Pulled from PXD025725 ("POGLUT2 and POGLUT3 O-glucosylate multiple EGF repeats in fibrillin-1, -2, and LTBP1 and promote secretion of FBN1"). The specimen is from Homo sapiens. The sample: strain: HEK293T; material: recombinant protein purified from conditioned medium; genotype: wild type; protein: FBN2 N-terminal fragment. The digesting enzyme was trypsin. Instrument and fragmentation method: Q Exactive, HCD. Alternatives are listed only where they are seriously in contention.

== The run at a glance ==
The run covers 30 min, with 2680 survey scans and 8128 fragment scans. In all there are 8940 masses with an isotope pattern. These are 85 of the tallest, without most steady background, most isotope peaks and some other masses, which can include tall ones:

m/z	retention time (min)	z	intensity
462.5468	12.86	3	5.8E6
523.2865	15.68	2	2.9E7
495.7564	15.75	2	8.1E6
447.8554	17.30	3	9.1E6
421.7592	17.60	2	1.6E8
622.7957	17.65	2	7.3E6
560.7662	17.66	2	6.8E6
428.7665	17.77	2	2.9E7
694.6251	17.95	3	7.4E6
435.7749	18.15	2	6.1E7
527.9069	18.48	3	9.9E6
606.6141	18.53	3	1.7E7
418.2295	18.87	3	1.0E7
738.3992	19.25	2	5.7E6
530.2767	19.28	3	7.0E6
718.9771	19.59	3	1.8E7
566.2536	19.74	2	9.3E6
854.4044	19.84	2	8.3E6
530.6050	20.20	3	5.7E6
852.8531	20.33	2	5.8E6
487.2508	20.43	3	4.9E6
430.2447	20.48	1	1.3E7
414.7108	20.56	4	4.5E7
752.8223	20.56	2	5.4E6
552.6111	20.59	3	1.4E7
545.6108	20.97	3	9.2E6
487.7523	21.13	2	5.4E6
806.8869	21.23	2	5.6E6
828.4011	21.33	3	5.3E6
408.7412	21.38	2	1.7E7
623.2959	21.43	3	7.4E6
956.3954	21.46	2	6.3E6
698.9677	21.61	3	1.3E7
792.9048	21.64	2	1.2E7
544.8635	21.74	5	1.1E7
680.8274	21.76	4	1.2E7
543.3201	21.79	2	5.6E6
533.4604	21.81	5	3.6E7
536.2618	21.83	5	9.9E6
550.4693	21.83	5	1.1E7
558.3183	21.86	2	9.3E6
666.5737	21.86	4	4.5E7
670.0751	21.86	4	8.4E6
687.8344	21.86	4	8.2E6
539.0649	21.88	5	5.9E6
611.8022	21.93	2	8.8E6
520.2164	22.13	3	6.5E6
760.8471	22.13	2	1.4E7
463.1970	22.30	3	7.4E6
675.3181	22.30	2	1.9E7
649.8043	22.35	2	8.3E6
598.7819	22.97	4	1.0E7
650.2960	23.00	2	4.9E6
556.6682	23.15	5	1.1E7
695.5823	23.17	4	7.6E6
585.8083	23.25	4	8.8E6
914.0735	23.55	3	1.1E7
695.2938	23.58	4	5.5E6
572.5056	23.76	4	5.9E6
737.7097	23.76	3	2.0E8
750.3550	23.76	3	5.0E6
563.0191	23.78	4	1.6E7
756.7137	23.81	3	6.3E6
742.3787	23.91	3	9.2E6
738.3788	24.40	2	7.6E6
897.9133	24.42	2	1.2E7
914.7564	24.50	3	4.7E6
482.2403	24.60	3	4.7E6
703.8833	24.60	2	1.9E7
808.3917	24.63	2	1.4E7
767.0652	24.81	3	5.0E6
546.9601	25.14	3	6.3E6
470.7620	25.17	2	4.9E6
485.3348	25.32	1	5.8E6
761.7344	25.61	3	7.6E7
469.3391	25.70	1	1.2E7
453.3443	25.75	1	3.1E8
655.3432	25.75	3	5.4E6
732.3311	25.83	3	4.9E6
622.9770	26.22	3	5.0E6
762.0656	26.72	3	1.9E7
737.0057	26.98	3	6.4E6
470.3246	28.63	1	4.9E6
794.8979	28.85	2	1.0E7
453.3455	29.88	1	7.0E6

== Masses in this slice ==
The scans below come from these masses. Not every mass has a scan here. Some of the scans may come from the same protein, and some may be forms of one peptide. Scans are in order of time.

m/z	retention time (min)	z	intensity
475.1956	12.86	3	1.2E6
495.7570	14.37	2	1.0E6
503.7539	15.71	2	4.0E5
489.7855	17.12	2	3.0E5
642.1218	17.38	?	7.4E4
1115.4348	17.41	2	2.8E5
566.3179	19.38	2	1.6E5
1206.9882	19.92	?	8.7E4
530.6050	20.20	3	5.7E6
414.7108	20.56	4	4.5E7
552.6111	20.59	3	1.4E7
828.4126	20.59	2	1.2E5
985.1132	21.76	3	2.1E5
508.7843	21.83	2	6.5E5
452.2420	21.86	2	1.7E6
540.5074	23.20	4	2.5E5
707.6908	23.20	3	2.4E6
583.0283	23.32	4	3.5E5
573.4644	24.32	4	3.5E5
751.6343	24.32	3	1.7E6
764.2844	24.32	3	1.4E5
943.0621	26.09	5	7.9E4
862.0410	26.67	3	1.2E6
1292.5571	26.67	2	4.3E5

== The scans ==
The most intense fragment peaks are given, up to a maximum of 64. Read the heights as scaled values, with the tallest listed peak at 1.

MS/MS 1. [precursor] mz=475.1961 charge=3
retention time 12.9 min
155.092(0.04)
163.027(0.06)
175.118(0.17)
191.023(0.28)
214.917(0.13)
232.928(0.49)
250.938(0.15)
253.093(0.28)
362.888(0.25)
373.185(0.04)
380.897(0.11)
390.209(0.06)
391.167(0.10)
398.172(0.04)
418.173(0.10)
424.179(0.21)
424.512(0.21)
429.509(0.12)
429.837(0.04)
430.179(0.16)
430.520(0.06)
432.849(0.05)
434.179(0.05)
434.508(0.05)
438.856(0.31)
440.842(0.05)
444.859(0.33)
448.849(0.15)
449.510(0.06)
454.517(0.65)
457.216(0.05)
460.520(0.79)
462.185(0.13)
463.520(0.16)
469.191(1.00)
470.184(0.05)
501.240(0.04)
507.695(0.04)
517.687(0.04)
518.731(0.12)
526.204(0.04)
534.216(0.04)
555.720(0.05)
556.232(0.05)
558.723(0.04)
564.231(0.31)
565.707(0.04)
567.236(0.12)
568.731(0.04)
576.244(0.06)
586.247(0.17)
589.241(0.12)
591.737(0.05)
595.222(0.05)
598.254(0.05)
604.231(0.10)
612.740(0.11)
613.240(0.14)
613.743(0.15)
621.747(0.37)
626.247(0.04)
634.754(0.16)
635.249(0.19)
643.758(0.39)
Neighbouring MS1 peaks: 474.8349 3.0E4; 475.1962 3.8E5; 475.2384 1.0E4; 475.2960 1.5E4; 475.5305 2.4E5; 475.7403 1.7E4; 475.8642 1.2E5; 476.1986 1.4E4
Explained peaks: none
Candidates, best first: not identified

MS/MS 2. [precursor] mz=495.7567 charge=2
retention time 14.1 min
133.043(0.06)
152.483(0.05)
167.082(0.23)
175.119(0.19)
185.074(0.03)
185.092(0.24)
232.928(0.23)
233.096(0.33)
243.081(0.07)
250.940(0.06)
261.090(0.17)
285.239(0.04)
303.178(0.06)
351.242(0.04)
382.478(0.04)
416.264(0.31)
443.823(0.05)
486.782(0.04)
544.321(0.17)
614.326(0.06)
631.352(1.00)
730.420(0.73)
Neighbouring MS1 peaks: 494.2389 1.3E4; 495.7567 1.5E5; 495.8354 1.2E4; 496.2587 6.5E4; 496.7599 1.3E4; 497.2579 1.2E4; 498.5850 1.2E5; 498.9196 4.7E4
Explained peaks: 175.12 is y1; 303.18 is y2; 416.26 is y3; 544.32 is y4; 631.35 is y5; 730.42 is y6; 261.09 is b2; 614.33 is y5-NH3; 243.08 is b2-H2O; 233.10 is a2
Candidates, best first:
- EMVSQLQR | 99%
From: Stanniocalcin-2 (STC2, O76061)

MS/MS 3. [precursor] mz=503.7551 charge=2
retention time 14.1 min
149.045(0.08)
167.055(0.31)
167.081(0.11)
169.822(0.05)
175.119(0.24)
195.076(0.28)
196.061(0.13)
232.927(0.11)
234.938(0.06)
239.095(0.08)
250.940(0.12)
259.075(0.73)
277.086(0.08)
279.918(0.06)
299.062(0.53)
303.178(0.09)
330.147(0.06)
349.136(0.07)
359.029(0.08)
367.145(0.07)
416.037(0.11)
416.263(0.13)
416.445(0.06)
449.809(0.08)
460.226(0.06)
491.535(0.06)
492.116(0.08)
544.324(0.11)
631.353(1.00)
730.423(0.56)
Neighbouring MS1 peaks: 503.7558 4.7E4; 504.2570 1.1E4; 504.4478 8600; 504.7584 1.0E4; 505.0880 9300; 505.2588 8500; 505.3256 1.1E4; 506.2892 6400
Compared with scan 2, the neutral mass is about 16.00 Da heavier. The peaks in common include that scan's y1, y2, y3, y4, y5 and y6. Shifted by that mass: that scan's b2 to 277.09.
Explained peaks: 175.12 is y1; 303.18 is y2; 416.26 is y3; 544.32 is y4; 631.35 is y5; 730.42 is y6; 277.09 is b2; 259.08 is b2-H2O
Candidates, best first:
- EM(ox)VSQLQR | 99%
From: Stanniocalcin-2 (STC2, O76061)

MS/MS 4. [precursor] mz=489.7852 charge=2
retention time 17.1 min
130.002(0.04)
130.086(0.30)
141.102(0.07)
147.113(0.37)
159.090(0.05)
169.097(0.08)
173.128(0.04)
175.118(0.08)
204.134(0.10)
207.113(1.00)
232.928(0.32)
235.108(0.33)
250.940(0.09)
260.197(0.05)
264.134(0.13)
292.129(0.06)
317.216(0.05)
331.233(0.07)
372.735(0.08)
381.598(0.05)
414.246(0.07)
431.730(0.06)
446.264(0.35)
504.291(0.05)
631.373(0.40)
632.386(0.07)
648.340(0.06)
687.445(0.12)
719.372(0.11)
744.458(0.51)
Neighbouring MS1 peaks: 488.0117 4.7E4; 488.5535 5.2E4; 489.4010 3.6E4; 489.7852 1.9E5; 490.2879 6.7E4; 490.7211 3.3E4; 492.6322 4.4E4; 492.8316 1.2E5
Explained peaks: 147.11 is y1; 260.20 is y2; 331.23 is y3; 446.26 is y4; 631.37 is y5; 744.46 is y6; 372.74 is y6²⁺; 235.11 is b2; 648.34 is b5; 719.37 is b6; 130.09 is y1-NH3; 207.11 is a2
Candidates, best first:
- SFIK(cam)DALK | 70%
- something else | 30%
From: Stanniocalcin-2 (STC2, O76061), if the peptide is right

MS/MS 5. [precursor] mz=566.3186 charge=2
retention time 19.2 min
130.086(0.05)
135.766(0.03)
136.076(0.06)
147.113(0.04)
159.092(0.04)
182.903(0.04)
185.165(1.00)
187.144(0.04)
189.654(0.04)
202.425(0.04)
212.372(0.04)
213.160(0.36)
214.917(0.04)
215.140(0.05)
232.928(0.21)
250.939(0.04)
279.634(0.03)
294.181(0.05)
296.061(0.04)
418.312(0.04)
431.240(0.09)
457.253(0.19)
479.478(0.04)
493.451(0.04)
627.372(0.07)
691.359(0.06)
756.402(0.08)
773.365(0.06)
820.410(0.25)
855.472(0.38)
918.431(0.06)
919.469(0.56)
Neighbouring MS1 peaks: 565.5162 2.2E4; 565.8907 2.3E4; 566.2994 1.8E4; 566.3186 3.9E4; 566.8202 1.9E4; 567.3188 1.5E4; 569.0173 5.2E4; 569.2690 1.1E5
Explained peaks: 147.11 is y1; 294.18 is y2; 431.24 is y3; 691.36 is y5; 820.41 is y6; 919.47 is y7; 213.16 is b2; 130.09 is y1-NH3; 756.40 is y6-CH4SO; 855.47 is y7-CH4SO; 185.17 is a2
Candidates, best first:
- VIVEM(ox)IHFK | 99%
From: Stanniocalcin-2 (STC2, O76061)

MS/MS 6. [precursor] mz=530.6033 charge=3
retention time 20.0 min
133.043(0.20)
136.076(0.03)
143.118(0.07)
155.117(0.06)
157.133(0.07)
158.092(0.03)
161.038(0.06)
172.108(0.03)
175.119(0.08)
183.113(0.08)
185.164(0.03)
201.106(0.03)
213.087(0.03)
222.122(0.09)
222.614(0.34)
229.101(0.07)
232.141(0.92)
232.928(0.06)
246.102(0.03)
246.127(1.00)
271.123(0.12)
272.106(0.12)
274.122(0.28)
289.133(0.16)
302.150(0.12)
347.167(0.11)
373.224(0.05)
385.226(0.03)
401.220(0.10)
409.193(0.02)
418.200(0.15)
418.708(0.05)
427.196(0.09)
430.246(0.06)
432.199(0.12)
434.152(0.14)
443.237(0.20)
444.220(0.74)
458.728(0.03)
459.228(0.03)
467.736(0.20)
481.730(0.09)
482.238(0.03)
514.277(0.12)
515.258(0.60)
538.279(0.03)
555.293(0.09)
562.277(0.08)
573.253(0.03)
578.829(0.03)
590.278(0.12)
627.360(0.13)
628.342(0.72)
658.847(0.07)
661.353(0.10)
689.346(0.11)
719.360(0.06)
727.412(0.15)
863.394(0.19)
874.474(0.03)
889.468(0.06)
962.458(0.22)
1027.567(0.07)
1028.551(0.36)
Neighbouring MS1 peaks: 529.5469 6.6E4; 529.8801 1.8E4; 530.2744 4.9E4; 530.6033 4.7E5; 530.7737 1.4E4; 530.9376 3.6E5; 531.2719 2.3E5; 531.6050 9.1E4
Explained peaks: none
Candidates, best first: not identified
Part of the spectrum fits: C(cam)IC(cam)KPGFVLAPNGR (3+, m/z 530.28): 175.12 is y1; 232.14 is y2; 274.12 is b2; 434.15 is b3; 443.24 is y4; 514.28 is y5; 627.36 is y6; 863.39 is b7; 962.46 is b8; 1027.57 is y10

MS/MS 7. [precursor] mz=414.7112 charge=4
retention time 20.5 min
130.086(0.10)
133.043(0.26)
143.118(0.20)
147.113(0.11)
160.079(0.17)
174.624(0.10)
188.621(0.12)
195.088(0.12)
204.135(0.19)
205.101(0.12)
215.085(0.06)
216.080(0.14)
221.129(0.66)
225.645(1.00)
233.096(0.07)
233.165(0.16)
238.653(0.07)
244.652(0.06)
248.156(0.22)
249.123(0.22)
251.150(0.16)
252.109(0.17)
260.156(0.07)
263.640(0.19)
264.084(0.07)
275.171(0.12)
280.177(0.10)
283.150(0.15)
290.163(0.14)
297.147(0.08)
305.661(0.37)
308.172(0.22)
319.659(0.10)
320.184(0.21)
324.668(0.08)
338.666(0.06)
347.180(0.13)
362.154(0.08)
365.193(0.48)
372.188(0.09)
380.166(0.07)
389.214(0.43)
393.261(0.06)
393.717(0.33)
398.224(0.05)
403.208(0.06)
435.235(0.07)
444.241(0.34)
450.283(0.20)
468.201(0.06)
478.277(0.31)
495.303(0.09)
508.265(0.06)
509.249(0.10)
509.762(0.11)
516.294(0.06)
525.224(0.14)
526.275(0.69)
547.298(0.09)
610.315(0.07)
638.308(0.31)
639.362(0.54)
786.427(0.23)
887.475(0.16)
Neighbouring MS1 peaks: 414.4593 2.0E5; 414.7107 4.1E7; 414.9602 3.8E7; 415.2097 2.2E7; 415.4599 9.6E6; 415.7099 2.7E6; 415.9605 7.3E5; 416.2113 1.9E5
Explained peaks: 147.11 is y1; 204.14 is y2; 275.17 is y3; 389.21 is y4; 526.28 is y5; 263.64 is y5²⁺; 639.36 is y6; 320.18 is y6²⁺; 786.43 is y7; 393.72 is y7²⁺; 887.48 is y8; 444.24 is y8²⁺; 509.76 is y9²⁺; 308.17 is b3; 365.19 is b4; 478.28 is b5; 638.31 is b6; 319.66 is b6²⁺; 130.09 is y1-NH3; 372.19 is y4-NH3; 509.25 is y5-NH3; 435.24 is y8-H2O²⁺; 290.16 is b3-H2O; 347.18 is b4-H2O; 143.12 is a2; 280.18 is a3; 450.28 is a5; 610.32 is a6; 195.09 is int HG; 205.10 is int MT-CO; 215.09 is int MT-H2O; 221.13 is int TF-CO; 233.10 is int MT; 249.12 is int TF; 251.15 is int LH; 252.11 is int HN; 362.15 is int MTF-H2O; 380.17 is int MTF; 468.20 is int HGIC(cam); 133.04 is Imm-C(cam)
Candidates, best first:
- GLHGIC(cam)MTFLHNAGK | 99%
From: Stanniocalcin-2 (STC2, O76061)

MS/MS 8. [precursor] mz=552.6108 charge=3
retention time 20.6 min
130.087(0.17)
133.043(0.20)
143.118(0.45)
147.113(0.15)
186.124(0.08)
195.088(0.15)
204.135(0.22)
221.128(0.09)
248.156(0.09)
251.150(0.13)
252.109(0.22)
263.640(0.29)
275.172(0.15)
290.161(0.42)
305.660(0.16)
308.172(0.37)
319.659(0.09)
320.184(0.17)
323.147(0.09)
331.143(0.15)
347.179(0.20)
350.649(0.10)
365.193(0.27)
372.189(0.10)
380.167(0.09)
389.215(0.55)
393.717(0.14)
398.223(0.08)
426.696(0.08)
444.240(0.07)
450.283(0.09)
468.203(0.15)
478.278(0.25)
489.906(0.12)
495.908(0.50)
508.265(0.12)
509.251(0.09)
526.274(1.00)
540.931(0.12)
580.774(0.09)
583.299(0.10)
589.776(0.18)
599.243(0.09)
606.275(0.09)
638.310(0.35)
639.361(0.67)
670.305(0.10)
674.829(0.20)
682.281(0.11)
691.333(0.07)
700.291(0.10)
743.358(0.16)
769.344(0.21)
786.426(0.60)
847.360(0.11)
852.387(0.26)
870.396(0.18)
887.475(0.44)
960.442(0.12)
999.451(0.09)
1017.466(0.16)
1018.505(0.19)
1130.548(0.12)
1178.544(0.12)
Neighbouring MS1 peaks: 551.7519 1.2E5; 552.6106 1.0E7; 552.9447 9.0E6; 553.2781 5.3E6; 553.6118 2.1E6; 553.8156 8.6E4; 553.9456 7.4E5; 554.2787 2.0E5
Same neutral mass as scan 7, in a different charge state and at about the same time. The peaks in common include scan 7's y5, y5²⁺, y6, y6²⁺, y7, y7²⁺, y8 and y8²⁺.
Explained peaks: 147.11 is y1; 204.14 is y2; 275.17 is y3; 389.22 is y4; 526.27 is y5; 263.64 is y5²⁺; 639.36 is y6; 320.18 is y6²⁺; 786.43 is y7; 393.72 is y7²⁺; 887.48 is y8; 444.24 is y8²⁺; 1018.51 is y9; 1178.54 is y10; 589.78 is y10²⁺; 674.83 is y12²⁺; 743.36 is y13²⁺; 495.91 is y13³⁺; 308.17 is b3; 365.19 is b4; 478.28 is b5; 638.31 is b6; 319.66 is b6²⁺; 769.34 is b7; 870.40 is b8; 1017.47 is b9; 1130.55 is b10; 691.33 is b12²⁺; 130.09 is y1-NH3; 186.12 is y2-H2O; 372.19 is y4-NH3; 509.25 is y5-NH3; 580.77 is y10-H2O²⁺; 290.16 is b3-H2O; 347.18 is b4-H2O; 852.39 is b8-H2O; 426.70 is b8-H2O²⁺; 999.45 is b9-H2O; 143.12 is a2; 450.28 is a5; 195.09 is int HG; 251.15 is int LH; 252.11 is int HN; 323.15 is int HNA; 331.14 is int GIC(cam); 380.17 is int MTF; 468.20 is int HGIC(cam); 133.04 is Imm-C(cam)
Candidates, best first:
- GLHGIC(cam)MTFLHNAGK | 99%
From: Stanniocalcin-2 (STC2, O76061)

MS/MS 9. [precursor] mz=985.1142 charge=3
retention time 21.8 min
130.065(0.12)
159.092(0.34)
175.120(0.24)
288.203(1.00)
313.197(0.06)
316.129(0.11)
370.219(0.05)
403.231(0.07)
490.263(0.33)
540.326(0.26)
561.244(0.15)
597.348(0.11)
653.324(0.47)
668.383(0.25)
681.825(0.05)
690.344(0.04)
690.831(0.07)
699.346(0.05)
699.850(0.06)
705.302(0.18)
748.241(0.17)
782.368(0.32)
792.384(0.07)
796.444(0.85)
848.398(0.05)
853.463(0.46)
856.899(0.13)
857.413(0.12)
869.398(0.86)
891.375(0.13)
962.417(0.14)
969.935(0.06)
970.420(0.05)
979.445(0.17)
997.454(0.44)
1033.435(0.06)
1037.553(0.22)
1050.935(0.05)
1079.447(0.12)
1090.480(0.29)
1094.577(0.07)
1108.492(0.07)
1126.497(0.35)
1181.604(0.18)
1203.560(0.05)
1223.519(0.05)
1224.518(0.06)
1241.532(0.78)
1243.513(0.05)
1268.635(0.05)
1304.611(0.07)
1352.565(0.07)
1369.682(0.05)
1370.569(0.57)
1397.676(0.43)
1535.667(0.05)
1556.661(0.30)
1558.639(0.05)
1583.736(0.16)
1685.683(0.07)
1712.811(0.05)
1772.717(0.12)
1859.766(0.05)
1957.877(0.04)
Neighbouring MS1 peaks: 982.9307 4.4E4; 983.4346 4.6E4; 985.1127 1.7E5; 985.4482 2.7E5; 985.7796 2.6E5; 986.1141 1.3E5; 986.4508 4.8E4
Explained peaks: 175.12 is y1; 288.20 is y2; 403.23 is y3; 490.26 is y4; 653.32 is y5; 782.37 is y6; 869.40 is y7; 997.45 is y8; 1126.50 is y9; 1241.53 is y10; 1370.57 is y11; 1556.66 is y12; 1685.68 is y13; 1772.72 is y14; 1859.77 is y15; 1050.94 is y18²⁺; 1079.45 is y19²⁺; 313.20 is b3; 370.22 is b4; 540.33 is b6; 597.35 is b7; 668.38 is b8; 796.44 is b9; 853.46 is b10; 1037.55 is b12; 1094.58 is b13; 1181.60 is b14; 1268.64 is b15; 1397.68 is b16; 699.35 is b16²⁺; 1583.74 is b17; 792.38 is b17²⁺; 1712.81 is b18; 856.90 is b18²⁺; 1108.49 is y9-H2O; 1223.52 is y10-H2O; 1224.52 is y10-NH3; 1352.57 is y11-H2O; 690.34 is b16-H2O²⁺; 690.83 is b16-NH3²⁺; 848.40 is b18-NH3²⁺; 969.94 is b20-H2O²⁺; 970.42 is b20-NH3²⁺; 1369.68 is a16; 979.45 is precursor-NH3³⁺; 316.13 is int EW; 159.09 is Imm-W; 699.85 is b16²⁺ iso1
Candidates, best first:
- GRVGGLGAQGPSGSSEWEDEQSEYSDIR | 99%
From: Stanniocalcin-2 (STC2, O76061)

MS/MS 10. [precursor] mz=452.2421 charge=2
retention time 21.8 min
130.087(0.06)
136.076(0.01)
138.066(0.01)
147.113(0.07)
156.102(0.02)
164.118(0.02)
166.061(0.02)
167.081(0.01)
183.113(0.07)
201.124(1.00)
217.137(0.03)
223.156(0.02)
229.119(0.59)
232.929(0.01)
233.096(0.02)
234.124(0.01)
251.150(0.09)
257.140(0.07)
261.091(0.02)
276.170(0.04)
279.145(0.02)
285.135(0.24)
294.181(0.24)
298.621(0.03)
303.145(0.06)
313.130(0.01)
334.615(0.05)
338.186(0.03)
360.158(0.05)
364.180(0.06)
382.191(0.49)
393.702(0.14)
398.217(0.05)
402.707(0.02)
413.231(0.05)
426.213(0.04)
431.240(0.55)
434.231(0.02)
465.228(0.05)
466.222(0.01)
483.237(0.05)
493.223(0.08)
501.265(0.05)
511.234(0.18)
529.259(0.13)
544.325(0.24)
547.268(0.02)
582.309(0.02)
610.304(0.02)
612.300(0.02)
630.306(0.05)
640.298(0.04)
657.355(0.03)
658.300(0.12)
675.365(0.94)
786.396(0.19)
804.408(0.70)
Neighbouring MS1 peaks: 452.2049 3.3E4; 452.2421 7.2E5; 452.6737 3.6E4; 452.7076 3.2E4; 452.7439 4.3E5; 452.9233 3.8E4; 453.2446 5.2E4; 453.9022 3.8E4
Compared with scan 5, the neutral mass is about 228.15 Da lighter. The peaks in common include scan 5's y1, y2 and y3.
Explained peaks: 147.11 is y1; 294.18 is y2; 431.24 is y3; 544.33 is y4; 675.37 is y5; 338.19 is y5²⁺; 804.41 is y6; 402.71 is y6²⁺; 229.12 is b2; 360.16 is b3; 610.30 is b5; 130.09 is y1-NH3; 276.17 is y2-H2O; 413.23 is y3-H2O; 786.40 is y6-H2O; 393.70 is y6-H2O²⁺; 201.12 is a2; 582.31 is a5; 223.16 is int IH-CO; 233.10 is int EM-CO; 251.15 is int IH; 257.14 is int HF-CO; 261.09 is int EM; 285.14 is int HF; 382.19 is int MIH; 398.22 is int IHF; 511.23 is int EMIH; 529.26 is int MIHF
Candidates, best first:
- VEMIHFK | 99%
From: Stanniocalcin-2 (STC2, O76061)

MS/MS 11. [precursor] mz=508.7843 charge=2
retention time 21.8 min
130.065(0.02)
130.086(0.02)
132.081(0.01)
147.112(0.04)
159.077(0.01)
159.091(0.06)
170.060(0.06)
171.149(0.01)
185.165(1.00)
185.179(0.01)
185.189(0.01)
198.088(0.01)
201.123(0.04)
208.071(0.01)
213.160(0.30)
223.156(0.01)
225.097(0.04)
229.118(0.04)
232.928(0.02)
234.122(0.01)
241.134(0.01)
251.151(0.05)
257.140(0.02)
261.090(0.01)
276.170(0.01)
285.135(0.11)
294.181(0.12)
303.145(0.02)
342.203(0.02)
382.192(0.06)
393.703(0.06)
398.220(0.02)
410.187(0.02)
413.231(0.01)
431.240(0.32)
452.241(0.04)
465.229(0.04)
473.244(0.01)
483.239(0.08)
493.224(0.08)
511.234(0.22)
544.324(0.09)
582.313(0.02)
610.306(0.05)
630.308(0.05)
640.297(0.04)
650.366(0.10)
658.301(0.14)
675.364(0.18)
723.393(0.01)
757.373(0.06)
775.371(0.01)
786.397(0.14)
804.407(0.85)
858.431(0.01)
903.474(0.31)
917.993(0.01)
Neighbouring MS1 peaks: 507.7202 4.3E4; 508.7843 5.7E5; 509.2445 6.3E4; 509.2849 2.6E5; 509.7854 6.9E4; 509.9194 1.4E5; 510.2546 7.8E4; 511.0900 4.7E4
Against scan 10, the neutral mass is about 113.08 Da heavier. The two peak together, so the shorter may have broken off the longer in the ion source. The peaks in common include that scan's y1, y2, y3, y4, y5 and y6. Moved by the same mass: scan 10's b2 to 342.20 (b3 here), b3 to 473.24 (b4 here), b5 to 723.39 (b6 here).
Explained peaks: 147.11 is y1; 294.18 is y2; 431.24 is y3; 544.32 is y4; 675.36 is y5; 804.41 is y6; 903.47 is y7; 452.24 is y7²⁺; 213.16 is b2; 342.20 is b3; 473.24 is b4; 723.39 is b6; 130.09 is y1-NH3; 276.17 is y2-H2O; 413.23 is y3-H2O; 786.40 is y6-H2O; 393.70 is y6-H2O²⁺; 185.17 is a2; 201.12 is int VE-CO; 223.16 is int IH-CO; 229.12 is int VE; 251.15 is int IH; 257.14 is int HF-CO; 261.09 is int EM; 285.14 is int HF; 382.19 is int MIH; 398.22 is int IHF; 511.23 is int EMIH
Candidates, best first:
- IVEMIHFK | 99%
From: Stanniocalcin-2 (STC2, O76061)

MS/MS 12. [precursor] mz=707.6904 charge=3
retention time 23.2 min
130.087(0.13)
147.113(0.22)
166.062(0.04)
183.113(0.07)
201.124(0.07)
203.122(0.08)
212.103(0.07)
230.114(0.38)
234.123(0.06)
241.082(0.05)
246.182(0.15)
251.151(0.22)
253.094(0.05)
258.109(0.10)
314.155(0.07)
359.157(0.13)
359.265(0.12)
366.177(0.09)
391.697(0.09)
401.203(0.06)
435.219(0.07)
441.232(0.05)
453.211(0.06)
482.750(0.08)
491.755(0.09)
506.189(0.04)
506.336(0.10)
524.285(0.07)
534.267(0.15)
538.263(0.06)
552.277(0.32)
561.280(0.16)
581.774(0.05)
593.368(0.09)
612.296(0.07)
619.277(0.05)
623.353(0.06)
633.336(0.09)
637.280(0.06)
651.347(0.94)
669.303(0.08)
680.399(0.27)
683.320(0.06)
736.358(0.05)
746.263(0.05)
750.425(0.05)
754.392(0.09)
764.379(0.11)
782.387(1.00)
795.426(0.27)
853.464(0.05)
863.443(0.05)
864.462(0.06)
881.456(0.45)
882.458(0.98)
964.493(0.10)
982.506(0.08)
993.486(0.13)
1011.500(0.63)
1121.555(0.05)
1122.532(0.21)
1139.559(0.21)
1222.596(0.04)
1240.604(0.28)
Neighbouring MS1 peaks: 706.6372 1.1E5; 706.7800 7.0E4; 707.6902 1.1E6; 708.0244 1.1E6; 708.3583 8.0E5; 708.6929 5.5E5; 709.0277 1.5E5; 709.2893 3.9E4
Explained peaks: 147.11 is y1; 246.18 is y2; 359.27 is y3; 506.34 is y4; 593.37 is y5; 680.40 is y6; 795.43 is y7; 882.46 is y8; 1011.50 is y9; 1139.56 is y10; 1240.60 is y11; 251.15 is b2; 366.18 is b3; 453.21 is b4; 552.28 is b5; 651.35 is b6; 782.39 is b7; 391.70 is b7²⁺; 881.46 is b8; 441.23 is b8²⁺; 982.51 is b9; 491.76 is b9²⁺; 130.09 is y1-NH3; 993.49 is y9-H2O; 1121.56 is y10-H2O; 1122.53 is y10-NH3; 561.28 is y10-H2O²⁺; 612.30 is y11-NH3²⁺; 534.27 is b5-H2O; 633.34 is b6-H2O; 764.38 is b7-H2O; 863.44 is b8-H2O; 964.49 is b9-H2O; 482.75 is b9-H2O²⁺; 524.29 is a5; 623.35 is a6; 754.39 is a7; 853.46 is a8; 183.11 is int VT-H2O; 201.12 is int VT; 212.10 is int TQ-H2O; 230.11 is int TQ; 253.09 is int HD; 258.11 is int QE; 359.16 is int TQE; 401.20 is int DSVV
Candidates, best first:
- LHDSVVMVTQESDSSFLVK | 99%
From: Adipose-secreted signaling protein (ADISSP, Q9GZN8)

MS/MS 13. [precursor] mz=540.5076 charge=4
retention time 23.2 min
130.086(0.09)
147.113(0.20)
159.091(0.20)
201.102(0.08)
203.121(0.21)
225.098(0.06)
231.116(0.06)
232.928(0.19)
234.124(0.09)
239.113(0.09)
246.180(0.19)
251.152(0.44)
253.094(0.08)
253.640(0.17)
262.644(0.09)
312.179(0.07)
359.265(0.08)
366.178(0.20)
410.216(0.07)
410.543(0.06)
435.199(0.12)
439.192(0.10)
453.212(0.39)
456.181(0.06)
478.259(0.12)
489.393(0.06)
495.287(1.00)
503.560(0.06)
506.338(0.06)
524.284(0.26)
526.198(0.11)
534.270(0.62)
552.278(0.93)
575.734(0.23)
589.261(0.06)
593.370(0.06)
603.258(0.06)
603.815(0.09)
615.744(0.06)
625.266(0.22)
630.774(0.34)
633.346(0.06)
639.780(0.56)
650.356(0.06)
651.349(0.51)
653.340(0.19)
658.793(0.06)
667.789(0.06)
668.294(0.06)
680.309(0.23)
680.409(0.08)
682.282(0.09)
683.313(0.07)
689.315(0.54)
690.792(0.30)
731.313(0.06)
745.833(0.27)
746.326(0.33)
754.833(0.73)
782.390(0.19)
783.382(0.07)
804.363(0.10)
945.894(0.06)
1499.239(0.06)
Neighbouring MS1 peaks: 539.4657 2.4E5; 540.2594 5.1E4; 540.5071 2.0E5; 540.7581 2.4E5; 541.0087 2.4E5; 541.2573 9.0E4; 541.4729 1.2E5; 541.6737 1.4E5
Compared with scan 12, the neutral mass is about 37.95 Da heavier. Recurring here: that scan's b6, b7, y1, y2, y3, y4, y5 and y6.
Explained peaks: 147.11 is y1; 246.18 is y2; 359.27 is y3; 506.34 is y4; 593.37 is y5; 680.41 is y6; 589.26 is y10²⁺; 639.78 is y11²⁺; 689.32 is y12²⁺; 754.83 is y13²⁺; 804.36 is y14²⁺; 251.15 is b2; 366.18 is b3; 453.21 is b4; 552.28 is b5; 651.35 is b6; 782.39 is b7; 130.09 is y1-NH3; 680.31 is y12-H2O²⁺; 745.83 is y13-H2O²⁺; 746.33 is y13-NH3²⁺; 435.20 is b4-H2O; 534.27 is b5-H2O; 633.35 is b6-H2O; 630.77 is b11-NH3²⁺; 731.31 is b13-H2O²⁺; 524.28 is a5; 203.12 is int VM-CO; 225.10 is int HD-CO; 231.12 is int VM; 253.09 is int HD; 439.19 is int HDSV
Candidates, best first:
- LHDSVVMVTQESDSSFLVK, carrying a calcium ion in place of two protons (+37.947 Da) at an undetermined site | 90%
From: Adipose-secreted signaling protein (ADISSP, Q9GZN8)

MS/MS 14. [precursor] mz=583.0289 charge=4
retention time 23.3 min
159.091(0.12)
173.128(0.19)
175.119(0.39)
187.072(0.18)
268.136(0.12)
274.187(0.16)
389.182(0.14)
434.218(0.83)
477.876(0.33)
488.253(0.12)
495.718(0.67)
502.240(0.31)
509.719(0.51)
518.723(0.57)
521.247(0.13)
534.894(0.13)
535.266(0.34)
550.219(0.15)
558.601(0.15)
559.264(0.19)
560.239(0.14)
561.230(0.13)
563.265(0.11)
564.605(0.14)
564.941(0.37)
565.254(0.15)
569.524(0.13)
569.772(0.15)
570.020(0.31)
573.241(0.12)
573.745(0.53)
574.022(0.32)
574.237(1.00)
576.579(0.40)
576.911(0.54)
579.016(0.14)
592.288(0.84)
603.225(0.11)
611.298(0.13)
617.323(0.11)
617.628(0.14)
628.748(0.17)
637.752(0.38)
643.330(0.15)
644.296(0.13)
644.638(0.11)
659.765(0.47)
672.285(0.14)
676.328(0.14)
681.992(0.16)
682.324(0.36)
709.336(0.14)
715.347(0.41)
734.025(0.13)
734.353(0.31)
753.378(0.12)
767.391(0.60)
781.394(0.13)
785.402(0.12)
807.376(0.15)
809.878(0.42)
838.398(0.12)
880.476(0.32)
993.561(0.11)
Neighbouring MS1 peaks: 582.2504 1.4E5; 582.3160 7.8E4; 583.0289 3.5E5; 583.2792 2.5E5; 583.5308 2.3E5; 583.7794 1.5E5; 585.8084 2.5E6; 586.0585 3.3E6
Explained peaks: 175.12 is y1; 274.19 is y2; 434.22 is y3; 535.27 is y4; 268.14 is y4²⁺; 592.29 is y5; 807.38 is y8; 603.23 is y11²⁺; 659.77 is y12²⁺; 644.30 is y17³⁺; 681.99 is y18³⁺; 734.03 is y20³⁺; 187.07 is b2; 785.40 is b7; 767.39 is b7-H2O; 880.48 is b8-H2O; 993.56 is b9-H2O; 809.88 is b15-H2O²⁺; 682.32 is y18³⁺ iso1
Candidates, best first:
- EGVLKEEILLAC(cam)EGGTGTC(cam)VR + a calcium ion in place of two protons (+37.947 Da) (site open) | 90%
From: Adipose-secreted signaling protein (ADISSP, Q9GZN8)

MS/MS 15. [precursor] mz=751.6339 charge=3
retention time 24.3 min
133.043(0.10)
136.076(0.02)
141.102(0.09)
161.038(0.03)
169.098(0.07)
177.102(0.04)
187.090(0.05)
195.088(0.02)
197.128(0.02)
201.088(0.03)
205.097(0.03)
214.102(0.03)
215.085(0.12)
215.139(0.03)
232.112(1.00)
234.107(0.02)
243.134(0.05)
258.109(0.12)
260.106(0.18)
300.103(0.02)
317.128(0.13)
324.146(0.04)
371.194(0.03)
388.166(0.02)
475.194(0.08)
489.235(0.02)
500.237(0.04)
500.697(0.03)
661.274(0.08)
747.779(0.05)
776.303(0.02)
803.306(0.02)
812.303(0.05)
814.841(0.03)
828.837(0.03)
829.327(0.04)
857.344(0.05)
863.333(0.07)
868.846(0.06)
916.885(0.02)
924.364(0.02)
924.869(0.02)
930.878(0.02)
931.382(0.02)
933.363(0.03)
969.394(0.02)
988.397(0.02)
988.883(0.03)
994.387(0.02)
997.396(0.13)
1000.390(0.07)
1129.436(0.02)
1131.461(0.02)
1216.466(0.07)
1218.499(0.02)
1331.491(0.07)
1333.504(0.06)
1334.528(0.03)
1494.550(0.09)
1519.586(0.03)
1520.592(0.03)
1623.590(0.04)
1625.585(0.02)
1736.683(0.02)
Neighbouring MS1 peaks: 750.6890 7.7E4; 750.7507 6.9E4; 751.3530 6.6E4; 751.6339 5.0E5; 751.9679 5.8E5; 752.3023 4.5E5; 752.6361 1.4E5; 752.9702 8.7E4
Explained peaks: 475.19 is y4; 661.27 is y5; 776.30 is y6; 863.33 is y7; 1000.39 is y8; 500.70 is y8²⁺; 1129.44 is y9; 1216.47 is y10; 1331.49 is y11; 1494.55 is y12; 747.78 is y12²⁺; 1623.59 is y13; 812.30 is y13²⁺; 1736.68 is y14; 868.85 is y14²⁺; 933.36 is y15²⁺; 997.40 is y17²⁺; 260.11 is b2; 317.13 is b3; 388.17 is b4; 924.36 is y15-H2O²⁺; 988.40 is y17-H2O²⁺; 133.04 is a1; 232.11 is a2; 177.10 is int GF-CO; 195.09 is int HG; 201.09 is int AE; 205.10 is int GF; 215.14 is int EL-CO; 243.13 is int EL; 258.11 is int GAE; 324.15 is int WH; 371.19 is int GAEL; 136.08 is Imm-Y; 924.87 is y15-H2O²⁺ iso1
Candidates, best first:
- C(cam)VGAELEYDSEHSDWHGFD | 99%
From: Adipose-secreted signaling protein (ADISSP, Q9GZN8)

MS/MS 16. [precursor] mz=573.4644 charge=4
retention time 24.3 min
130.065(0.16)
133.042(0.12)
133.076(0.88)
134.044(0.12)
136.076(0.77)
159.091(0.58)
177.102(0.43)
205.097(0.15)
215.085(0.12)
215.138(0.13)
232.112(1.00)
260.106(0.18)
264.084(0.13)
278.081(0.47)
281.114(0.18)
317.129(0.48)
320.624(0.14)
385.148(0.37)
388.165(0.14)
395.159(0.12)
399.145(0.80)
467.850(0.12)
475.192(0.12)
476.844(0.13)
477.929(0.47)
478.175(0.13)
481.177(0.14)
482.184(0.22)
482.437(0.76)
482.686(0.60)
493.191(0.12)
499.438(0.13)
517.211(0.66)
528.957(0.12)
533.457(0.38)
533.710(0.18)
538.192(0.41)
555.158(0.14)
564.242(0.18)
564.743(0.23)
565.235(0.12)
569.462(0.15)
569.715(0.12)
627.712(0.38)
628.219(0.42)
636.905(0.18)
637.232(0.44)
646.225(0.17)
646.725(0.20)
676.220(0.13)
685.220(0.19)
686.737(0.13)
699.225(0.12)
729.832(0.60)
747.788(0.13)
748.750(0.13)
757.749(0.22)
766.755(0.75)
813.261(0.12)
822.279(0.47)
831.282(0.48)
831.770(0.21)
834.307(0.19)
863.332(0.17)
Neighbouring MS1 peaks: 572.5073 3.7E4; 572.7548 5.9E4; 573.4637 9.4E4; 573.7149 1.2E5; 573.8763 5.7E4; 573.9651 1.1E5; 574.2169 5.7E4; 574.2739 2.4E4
Against scan 15, this peptide measures about 37.95 Da heavier. Shared peaks include that scan's b2, b3, b4, y4 and y7. Moved by the same mass, divided by the ion's charge: that scan's y12²⁺ to 766.76, y13²⁺ to 831.28.
Explained peaks: 134.04 is y1; 281.11 is y2; 475.19 is y4; 863.33 is y7; 627.71 is y10²⁺; 685.22 is y11²⁺; 766.76 is y12²⁺; 831.28 is y13²⁺; 533.46 is y18⁴⁺; 260.11 is b2; 317.13 is b3; 388.17 is b4; 517.21 is b5; 676.22 is y11-H2O²⁺; 757.75 is y12-H2O²⁺; 822.28 is y13-H2O²⁺; 133.04 is a1; 232.11 is a2; 136.08 is Imm-Y; 159.09 is Imm-W; 533.71 is y18⁴⁺ iso1; 628.22 is y10²⁺ iso1
Candidates, best first:
- C(cam)VGAELEYDSEHSDWHGFD with a calcium ion in place of two protons (+37.947 Da); the site is not settled | 90%
From: Adipose-secreted signaling protein (ADISSP, Q9GZN8)

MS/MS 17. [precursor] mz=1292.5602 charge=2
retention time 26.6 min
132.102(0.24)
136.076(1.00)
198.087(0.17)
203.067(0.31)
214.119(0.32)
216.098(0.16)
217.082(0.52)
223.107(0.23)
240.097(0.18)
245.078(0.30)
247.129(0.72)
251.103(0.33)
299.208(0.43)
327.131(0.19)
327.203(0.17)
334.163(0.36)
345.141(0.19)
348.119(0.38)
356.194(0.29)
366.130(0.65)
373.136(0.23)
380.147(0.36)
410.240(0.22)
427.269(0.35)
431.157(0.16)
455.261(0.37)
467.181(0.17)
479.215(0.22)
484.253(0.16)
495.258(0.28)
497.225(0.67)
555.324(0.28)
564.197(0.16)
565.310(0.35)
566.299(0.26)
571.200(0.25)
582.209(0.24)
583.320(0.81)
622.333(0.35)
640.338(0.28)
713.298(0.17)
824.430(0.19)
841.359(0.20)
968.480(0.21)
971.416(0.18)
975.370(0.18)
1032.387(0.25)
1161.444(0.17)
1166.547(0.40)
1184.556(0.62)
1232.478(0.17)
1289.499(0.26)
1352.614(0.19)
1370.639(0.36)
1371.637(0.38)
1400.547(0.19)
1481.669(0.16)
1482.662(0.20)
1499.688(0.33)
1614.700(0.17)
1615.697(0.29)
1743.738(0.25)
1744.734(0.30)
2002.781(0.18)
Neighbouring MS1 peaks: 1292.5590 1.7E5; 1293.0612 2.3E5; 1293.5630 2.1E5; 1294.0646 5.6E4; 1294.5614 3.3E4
Explained peaks: 132.10 is y1; 247.13 is y2; 334.16 is y3; 497.23 is y4; 713.30 is y6; 841.36 is y7; 1400.55 is y11; 214.12 is b3; 327.20 is b4; 455.26 is b6; 583.32 is b7; 640.34 is b8; 824.43 is b10; 968.48 is b12; 1184.56 is b14; 1370.64 is b15; 1499.69 is b16; 1614.70 is b17; 1743.74 is b18; 479.22 is y4-H2O; 565.31 is b7-H2O; 566.30 is b7-NH3; 622.33 is b8-H2O; 1166.55 is b14-H2O; 1352.61 is b15-H2O; 1481.67 is b16-H2O; 1482.66 is b16-NH3; 299.21 is a4; 427.27 is a6; 555.32 is a7; 198.09 is int QS-H2O; 203.07 is int SD; 216.10 is int QS; 217.08 is int SE; 223.11 is int YS-CO; 245.08 is int ED; 251.10 is int YS; 327.13 is int EQS-H2O; 345.14 is int EQS; 348.12 is int YSD-H2O; 366.13 is int YSD; 373.14 is int DEQ; 380.15 is int SEY; 431.16 is int WED; 467.18 is int SEYS; 136.08 is Imm-Y; 1371.64 is b15 iso1; 1615.70 is b17 iso1; 1744.73 is b18 iso1
Candidates, best first:
- VGGLGAQGPSGSSEWEDEQSEYSDI | 99%
From: Stanniocalcin-2 (STC2, O76061)

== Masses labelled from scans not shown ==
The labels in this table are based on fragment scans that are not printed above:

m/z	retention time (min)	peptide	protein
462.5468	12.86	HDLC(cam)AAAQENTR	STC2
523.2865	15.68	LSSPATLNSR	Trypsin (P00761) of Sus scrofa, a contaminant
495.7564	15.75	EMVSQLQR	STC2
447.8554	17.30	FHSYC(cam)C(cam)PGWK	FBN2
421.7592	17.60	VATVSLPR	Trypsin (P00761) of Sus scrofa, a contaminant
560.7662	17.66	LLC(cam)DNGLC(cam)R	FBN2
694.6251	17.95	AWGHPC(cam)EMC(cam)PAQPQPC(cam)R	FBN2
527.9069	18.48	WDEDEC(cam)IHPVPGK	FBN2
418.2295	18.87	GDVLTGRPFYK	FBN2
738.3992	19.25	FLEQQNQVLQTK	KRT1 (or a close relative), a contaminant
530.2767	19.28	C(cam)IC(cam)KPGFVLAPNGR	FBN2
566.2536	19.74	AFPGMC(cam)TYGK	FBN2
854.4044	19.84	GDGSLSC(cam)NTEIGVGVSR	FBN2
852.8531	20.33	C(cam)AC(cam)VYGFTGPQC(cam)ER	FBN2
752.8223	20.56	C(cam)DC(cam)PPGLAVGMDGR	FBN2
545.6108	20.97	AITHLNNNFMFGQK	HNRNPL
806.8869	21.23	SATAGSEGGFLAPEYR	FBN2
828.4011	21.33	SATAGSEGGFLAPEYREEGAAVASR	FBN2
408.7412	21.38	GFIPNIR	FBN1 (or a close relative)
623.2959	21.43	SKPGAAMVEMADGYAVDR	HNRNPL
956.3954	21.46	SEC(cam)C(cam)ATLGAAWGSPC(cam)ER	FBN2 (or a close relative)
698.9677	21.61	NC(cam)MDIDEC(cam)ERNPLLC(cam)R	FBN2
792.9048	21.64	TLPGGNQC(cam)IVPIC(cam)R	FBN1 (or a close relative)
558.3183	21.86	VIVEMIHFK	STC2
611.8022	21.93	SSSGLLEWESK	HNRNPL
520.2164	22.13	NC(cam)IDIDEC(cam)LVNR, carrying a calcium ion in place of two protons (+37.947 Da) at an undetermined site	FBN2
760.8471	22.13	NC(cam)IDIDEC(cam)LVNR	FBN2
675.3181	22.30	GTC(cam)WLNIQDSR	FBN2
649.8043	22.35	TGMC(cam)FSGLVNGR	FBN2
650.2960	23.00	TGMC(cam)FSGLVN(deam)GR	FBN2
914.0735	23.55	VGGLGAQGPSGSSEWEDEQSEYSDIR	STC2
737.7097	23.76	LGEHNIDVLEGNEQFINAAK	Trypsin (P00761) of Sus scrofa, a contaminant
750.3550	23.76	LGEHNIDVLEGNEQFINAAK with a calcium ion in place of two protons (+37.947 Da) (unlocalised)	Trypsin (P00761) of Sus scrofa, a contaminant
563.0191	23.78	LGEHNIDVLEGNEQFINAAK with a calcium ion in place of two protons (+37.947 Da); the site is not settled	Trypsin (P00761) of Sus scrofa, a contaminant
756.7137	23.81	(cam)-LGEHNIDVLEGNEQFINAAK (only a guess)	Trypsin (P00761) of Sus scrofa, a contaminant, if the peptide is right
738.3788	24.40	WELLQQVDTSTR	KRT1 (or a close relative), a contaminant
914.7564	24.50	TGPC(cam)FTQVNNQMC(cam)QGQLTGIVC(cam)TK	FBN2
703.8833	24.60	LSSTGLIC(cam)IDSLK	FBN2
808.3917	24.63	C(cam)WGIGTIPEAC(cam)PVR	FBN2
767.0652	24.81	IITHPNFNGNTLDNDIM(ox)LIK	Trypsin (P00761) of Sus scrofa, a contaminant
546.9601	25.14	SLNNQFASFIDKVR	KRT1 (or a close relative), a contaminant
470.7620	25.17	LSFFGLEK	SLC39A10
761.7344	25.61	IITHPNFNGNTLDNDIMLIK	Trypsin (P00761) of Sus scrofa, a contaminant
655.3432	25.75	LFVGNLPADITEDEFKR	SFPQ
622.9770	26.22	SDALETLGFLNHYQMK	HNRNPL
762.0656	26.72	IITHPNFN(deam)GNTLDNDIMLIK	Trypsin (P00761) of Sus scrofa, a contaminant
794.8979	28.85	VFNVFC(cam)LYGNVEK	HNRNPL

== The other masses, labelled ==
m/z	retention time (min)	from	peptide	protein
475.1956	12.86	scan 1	not assigned	-
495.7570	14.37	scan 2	EMVSQLQR	STC2
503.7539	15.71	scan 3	EM(ox)VSQLQR	STC2
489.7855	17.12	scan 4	SFIK(cam)DALK (uncertain)	STC2, if the peptide is right
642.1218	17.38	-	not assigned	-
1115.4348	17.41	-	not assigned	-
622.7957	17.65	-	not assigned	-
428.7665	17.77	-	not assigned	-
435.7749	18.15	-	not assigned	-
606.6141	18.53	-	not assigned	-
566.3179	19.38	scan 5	VIVEM(ox)IHFK	STC2
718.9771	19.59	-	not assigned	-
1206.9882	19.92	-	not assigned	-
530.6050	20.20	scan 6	not assigned	-
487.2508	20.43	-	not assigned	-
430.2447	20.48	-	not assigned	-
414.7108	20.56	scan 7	GLHGIC(cam)MTFLHNAGK	STC2
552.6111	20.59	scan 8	GLHGIC(cam)MTFLHNAGK	STC2
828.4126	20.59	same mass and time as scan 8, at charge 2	GLHGIC(cam)MTFLHNAGK	STC2
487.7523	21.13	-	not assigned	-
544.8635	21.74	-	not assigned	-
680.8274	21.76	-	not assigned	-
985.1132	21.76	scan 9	GRVGGLGAQGPSGSSEWEDEQSEYSDIR	STC2
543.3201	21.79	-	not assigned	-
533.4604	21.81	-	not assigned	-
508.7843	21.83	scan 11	IVEMIHFK	STC2
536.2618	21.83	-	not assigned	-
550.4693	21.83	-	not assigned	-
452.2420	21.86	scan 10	VEMIHFK	STC2
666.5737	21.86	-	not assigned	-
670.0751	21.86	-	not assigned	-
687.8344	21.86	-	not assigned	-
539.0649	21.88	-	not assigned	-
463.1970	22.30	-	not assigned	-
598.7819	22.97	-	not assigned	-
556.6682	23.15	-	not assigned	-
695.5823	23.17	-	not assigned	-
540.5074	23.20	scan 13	LHDSVVMVTQESDSSFLVK, carrying a calcium ion in place of two protons (+37.947 Da) at an undetermined site	ADISSP
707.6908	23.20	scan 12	LHDSVVMVTQESDSSFLVK	ADISSP
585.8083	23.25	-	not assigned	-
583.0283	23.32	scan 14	EGVLKEEILLAC(cam)EGGTGTC(cam)VR and a calcium ion in place of two protons (+37.947 Da), position not fixed by the fragments	ADISSP
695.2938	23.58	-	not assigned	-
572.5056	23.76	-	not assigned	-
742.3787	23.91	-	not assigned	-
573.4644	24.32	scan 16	C(cam)VGAELEYDSEHSDWHGFD with a calcium ion in place of two protons (+37.947 Da) (unlocalised)	ADISSP
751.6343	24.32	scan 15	C(cam)VGAELEYDSEHSDWHGFD	ADISSP
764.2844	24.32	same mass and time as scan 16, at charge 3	C(cam)VGAELEYDSEHSDWHGFD and a calcium ion in place of two protons (+37.947 Da), position not fixed by the fragments	ADISSP
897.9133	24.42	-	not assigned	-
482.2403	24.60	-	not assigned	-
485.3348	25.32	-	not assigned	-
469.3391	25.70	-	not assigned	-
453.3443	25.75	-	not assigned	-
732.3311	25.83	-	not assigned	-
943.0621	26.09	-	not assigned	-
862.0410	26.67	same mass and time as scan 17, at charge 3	VGGLGAQGPSGSSEWEDEQSEYSDI	STC2
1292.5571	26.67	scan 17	VGGLGAQGPSGSSEWEDEQSEYSDI	STC2
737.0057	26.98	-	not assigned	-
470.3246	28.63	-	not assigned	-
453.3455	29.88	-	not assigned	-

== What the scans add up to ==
- Scans 2, 3, 5, 7, 8, 9, 10, 11 and 17: 7 peptides of Stanniocalcin-2 (STC2, O76061). These scans cover residues 80-94, 130-137, 155-163 and 274-301 of its 302 residues. Scan 4 may belong here too.
- Scans 12, 13, 14, 15 and 16: 3 peptides of Adipose-secreted signaling protein (ADISSP, Q9GZN8). These scans cover residues 36-54, 113-133 and 156-174 of its 174 residues.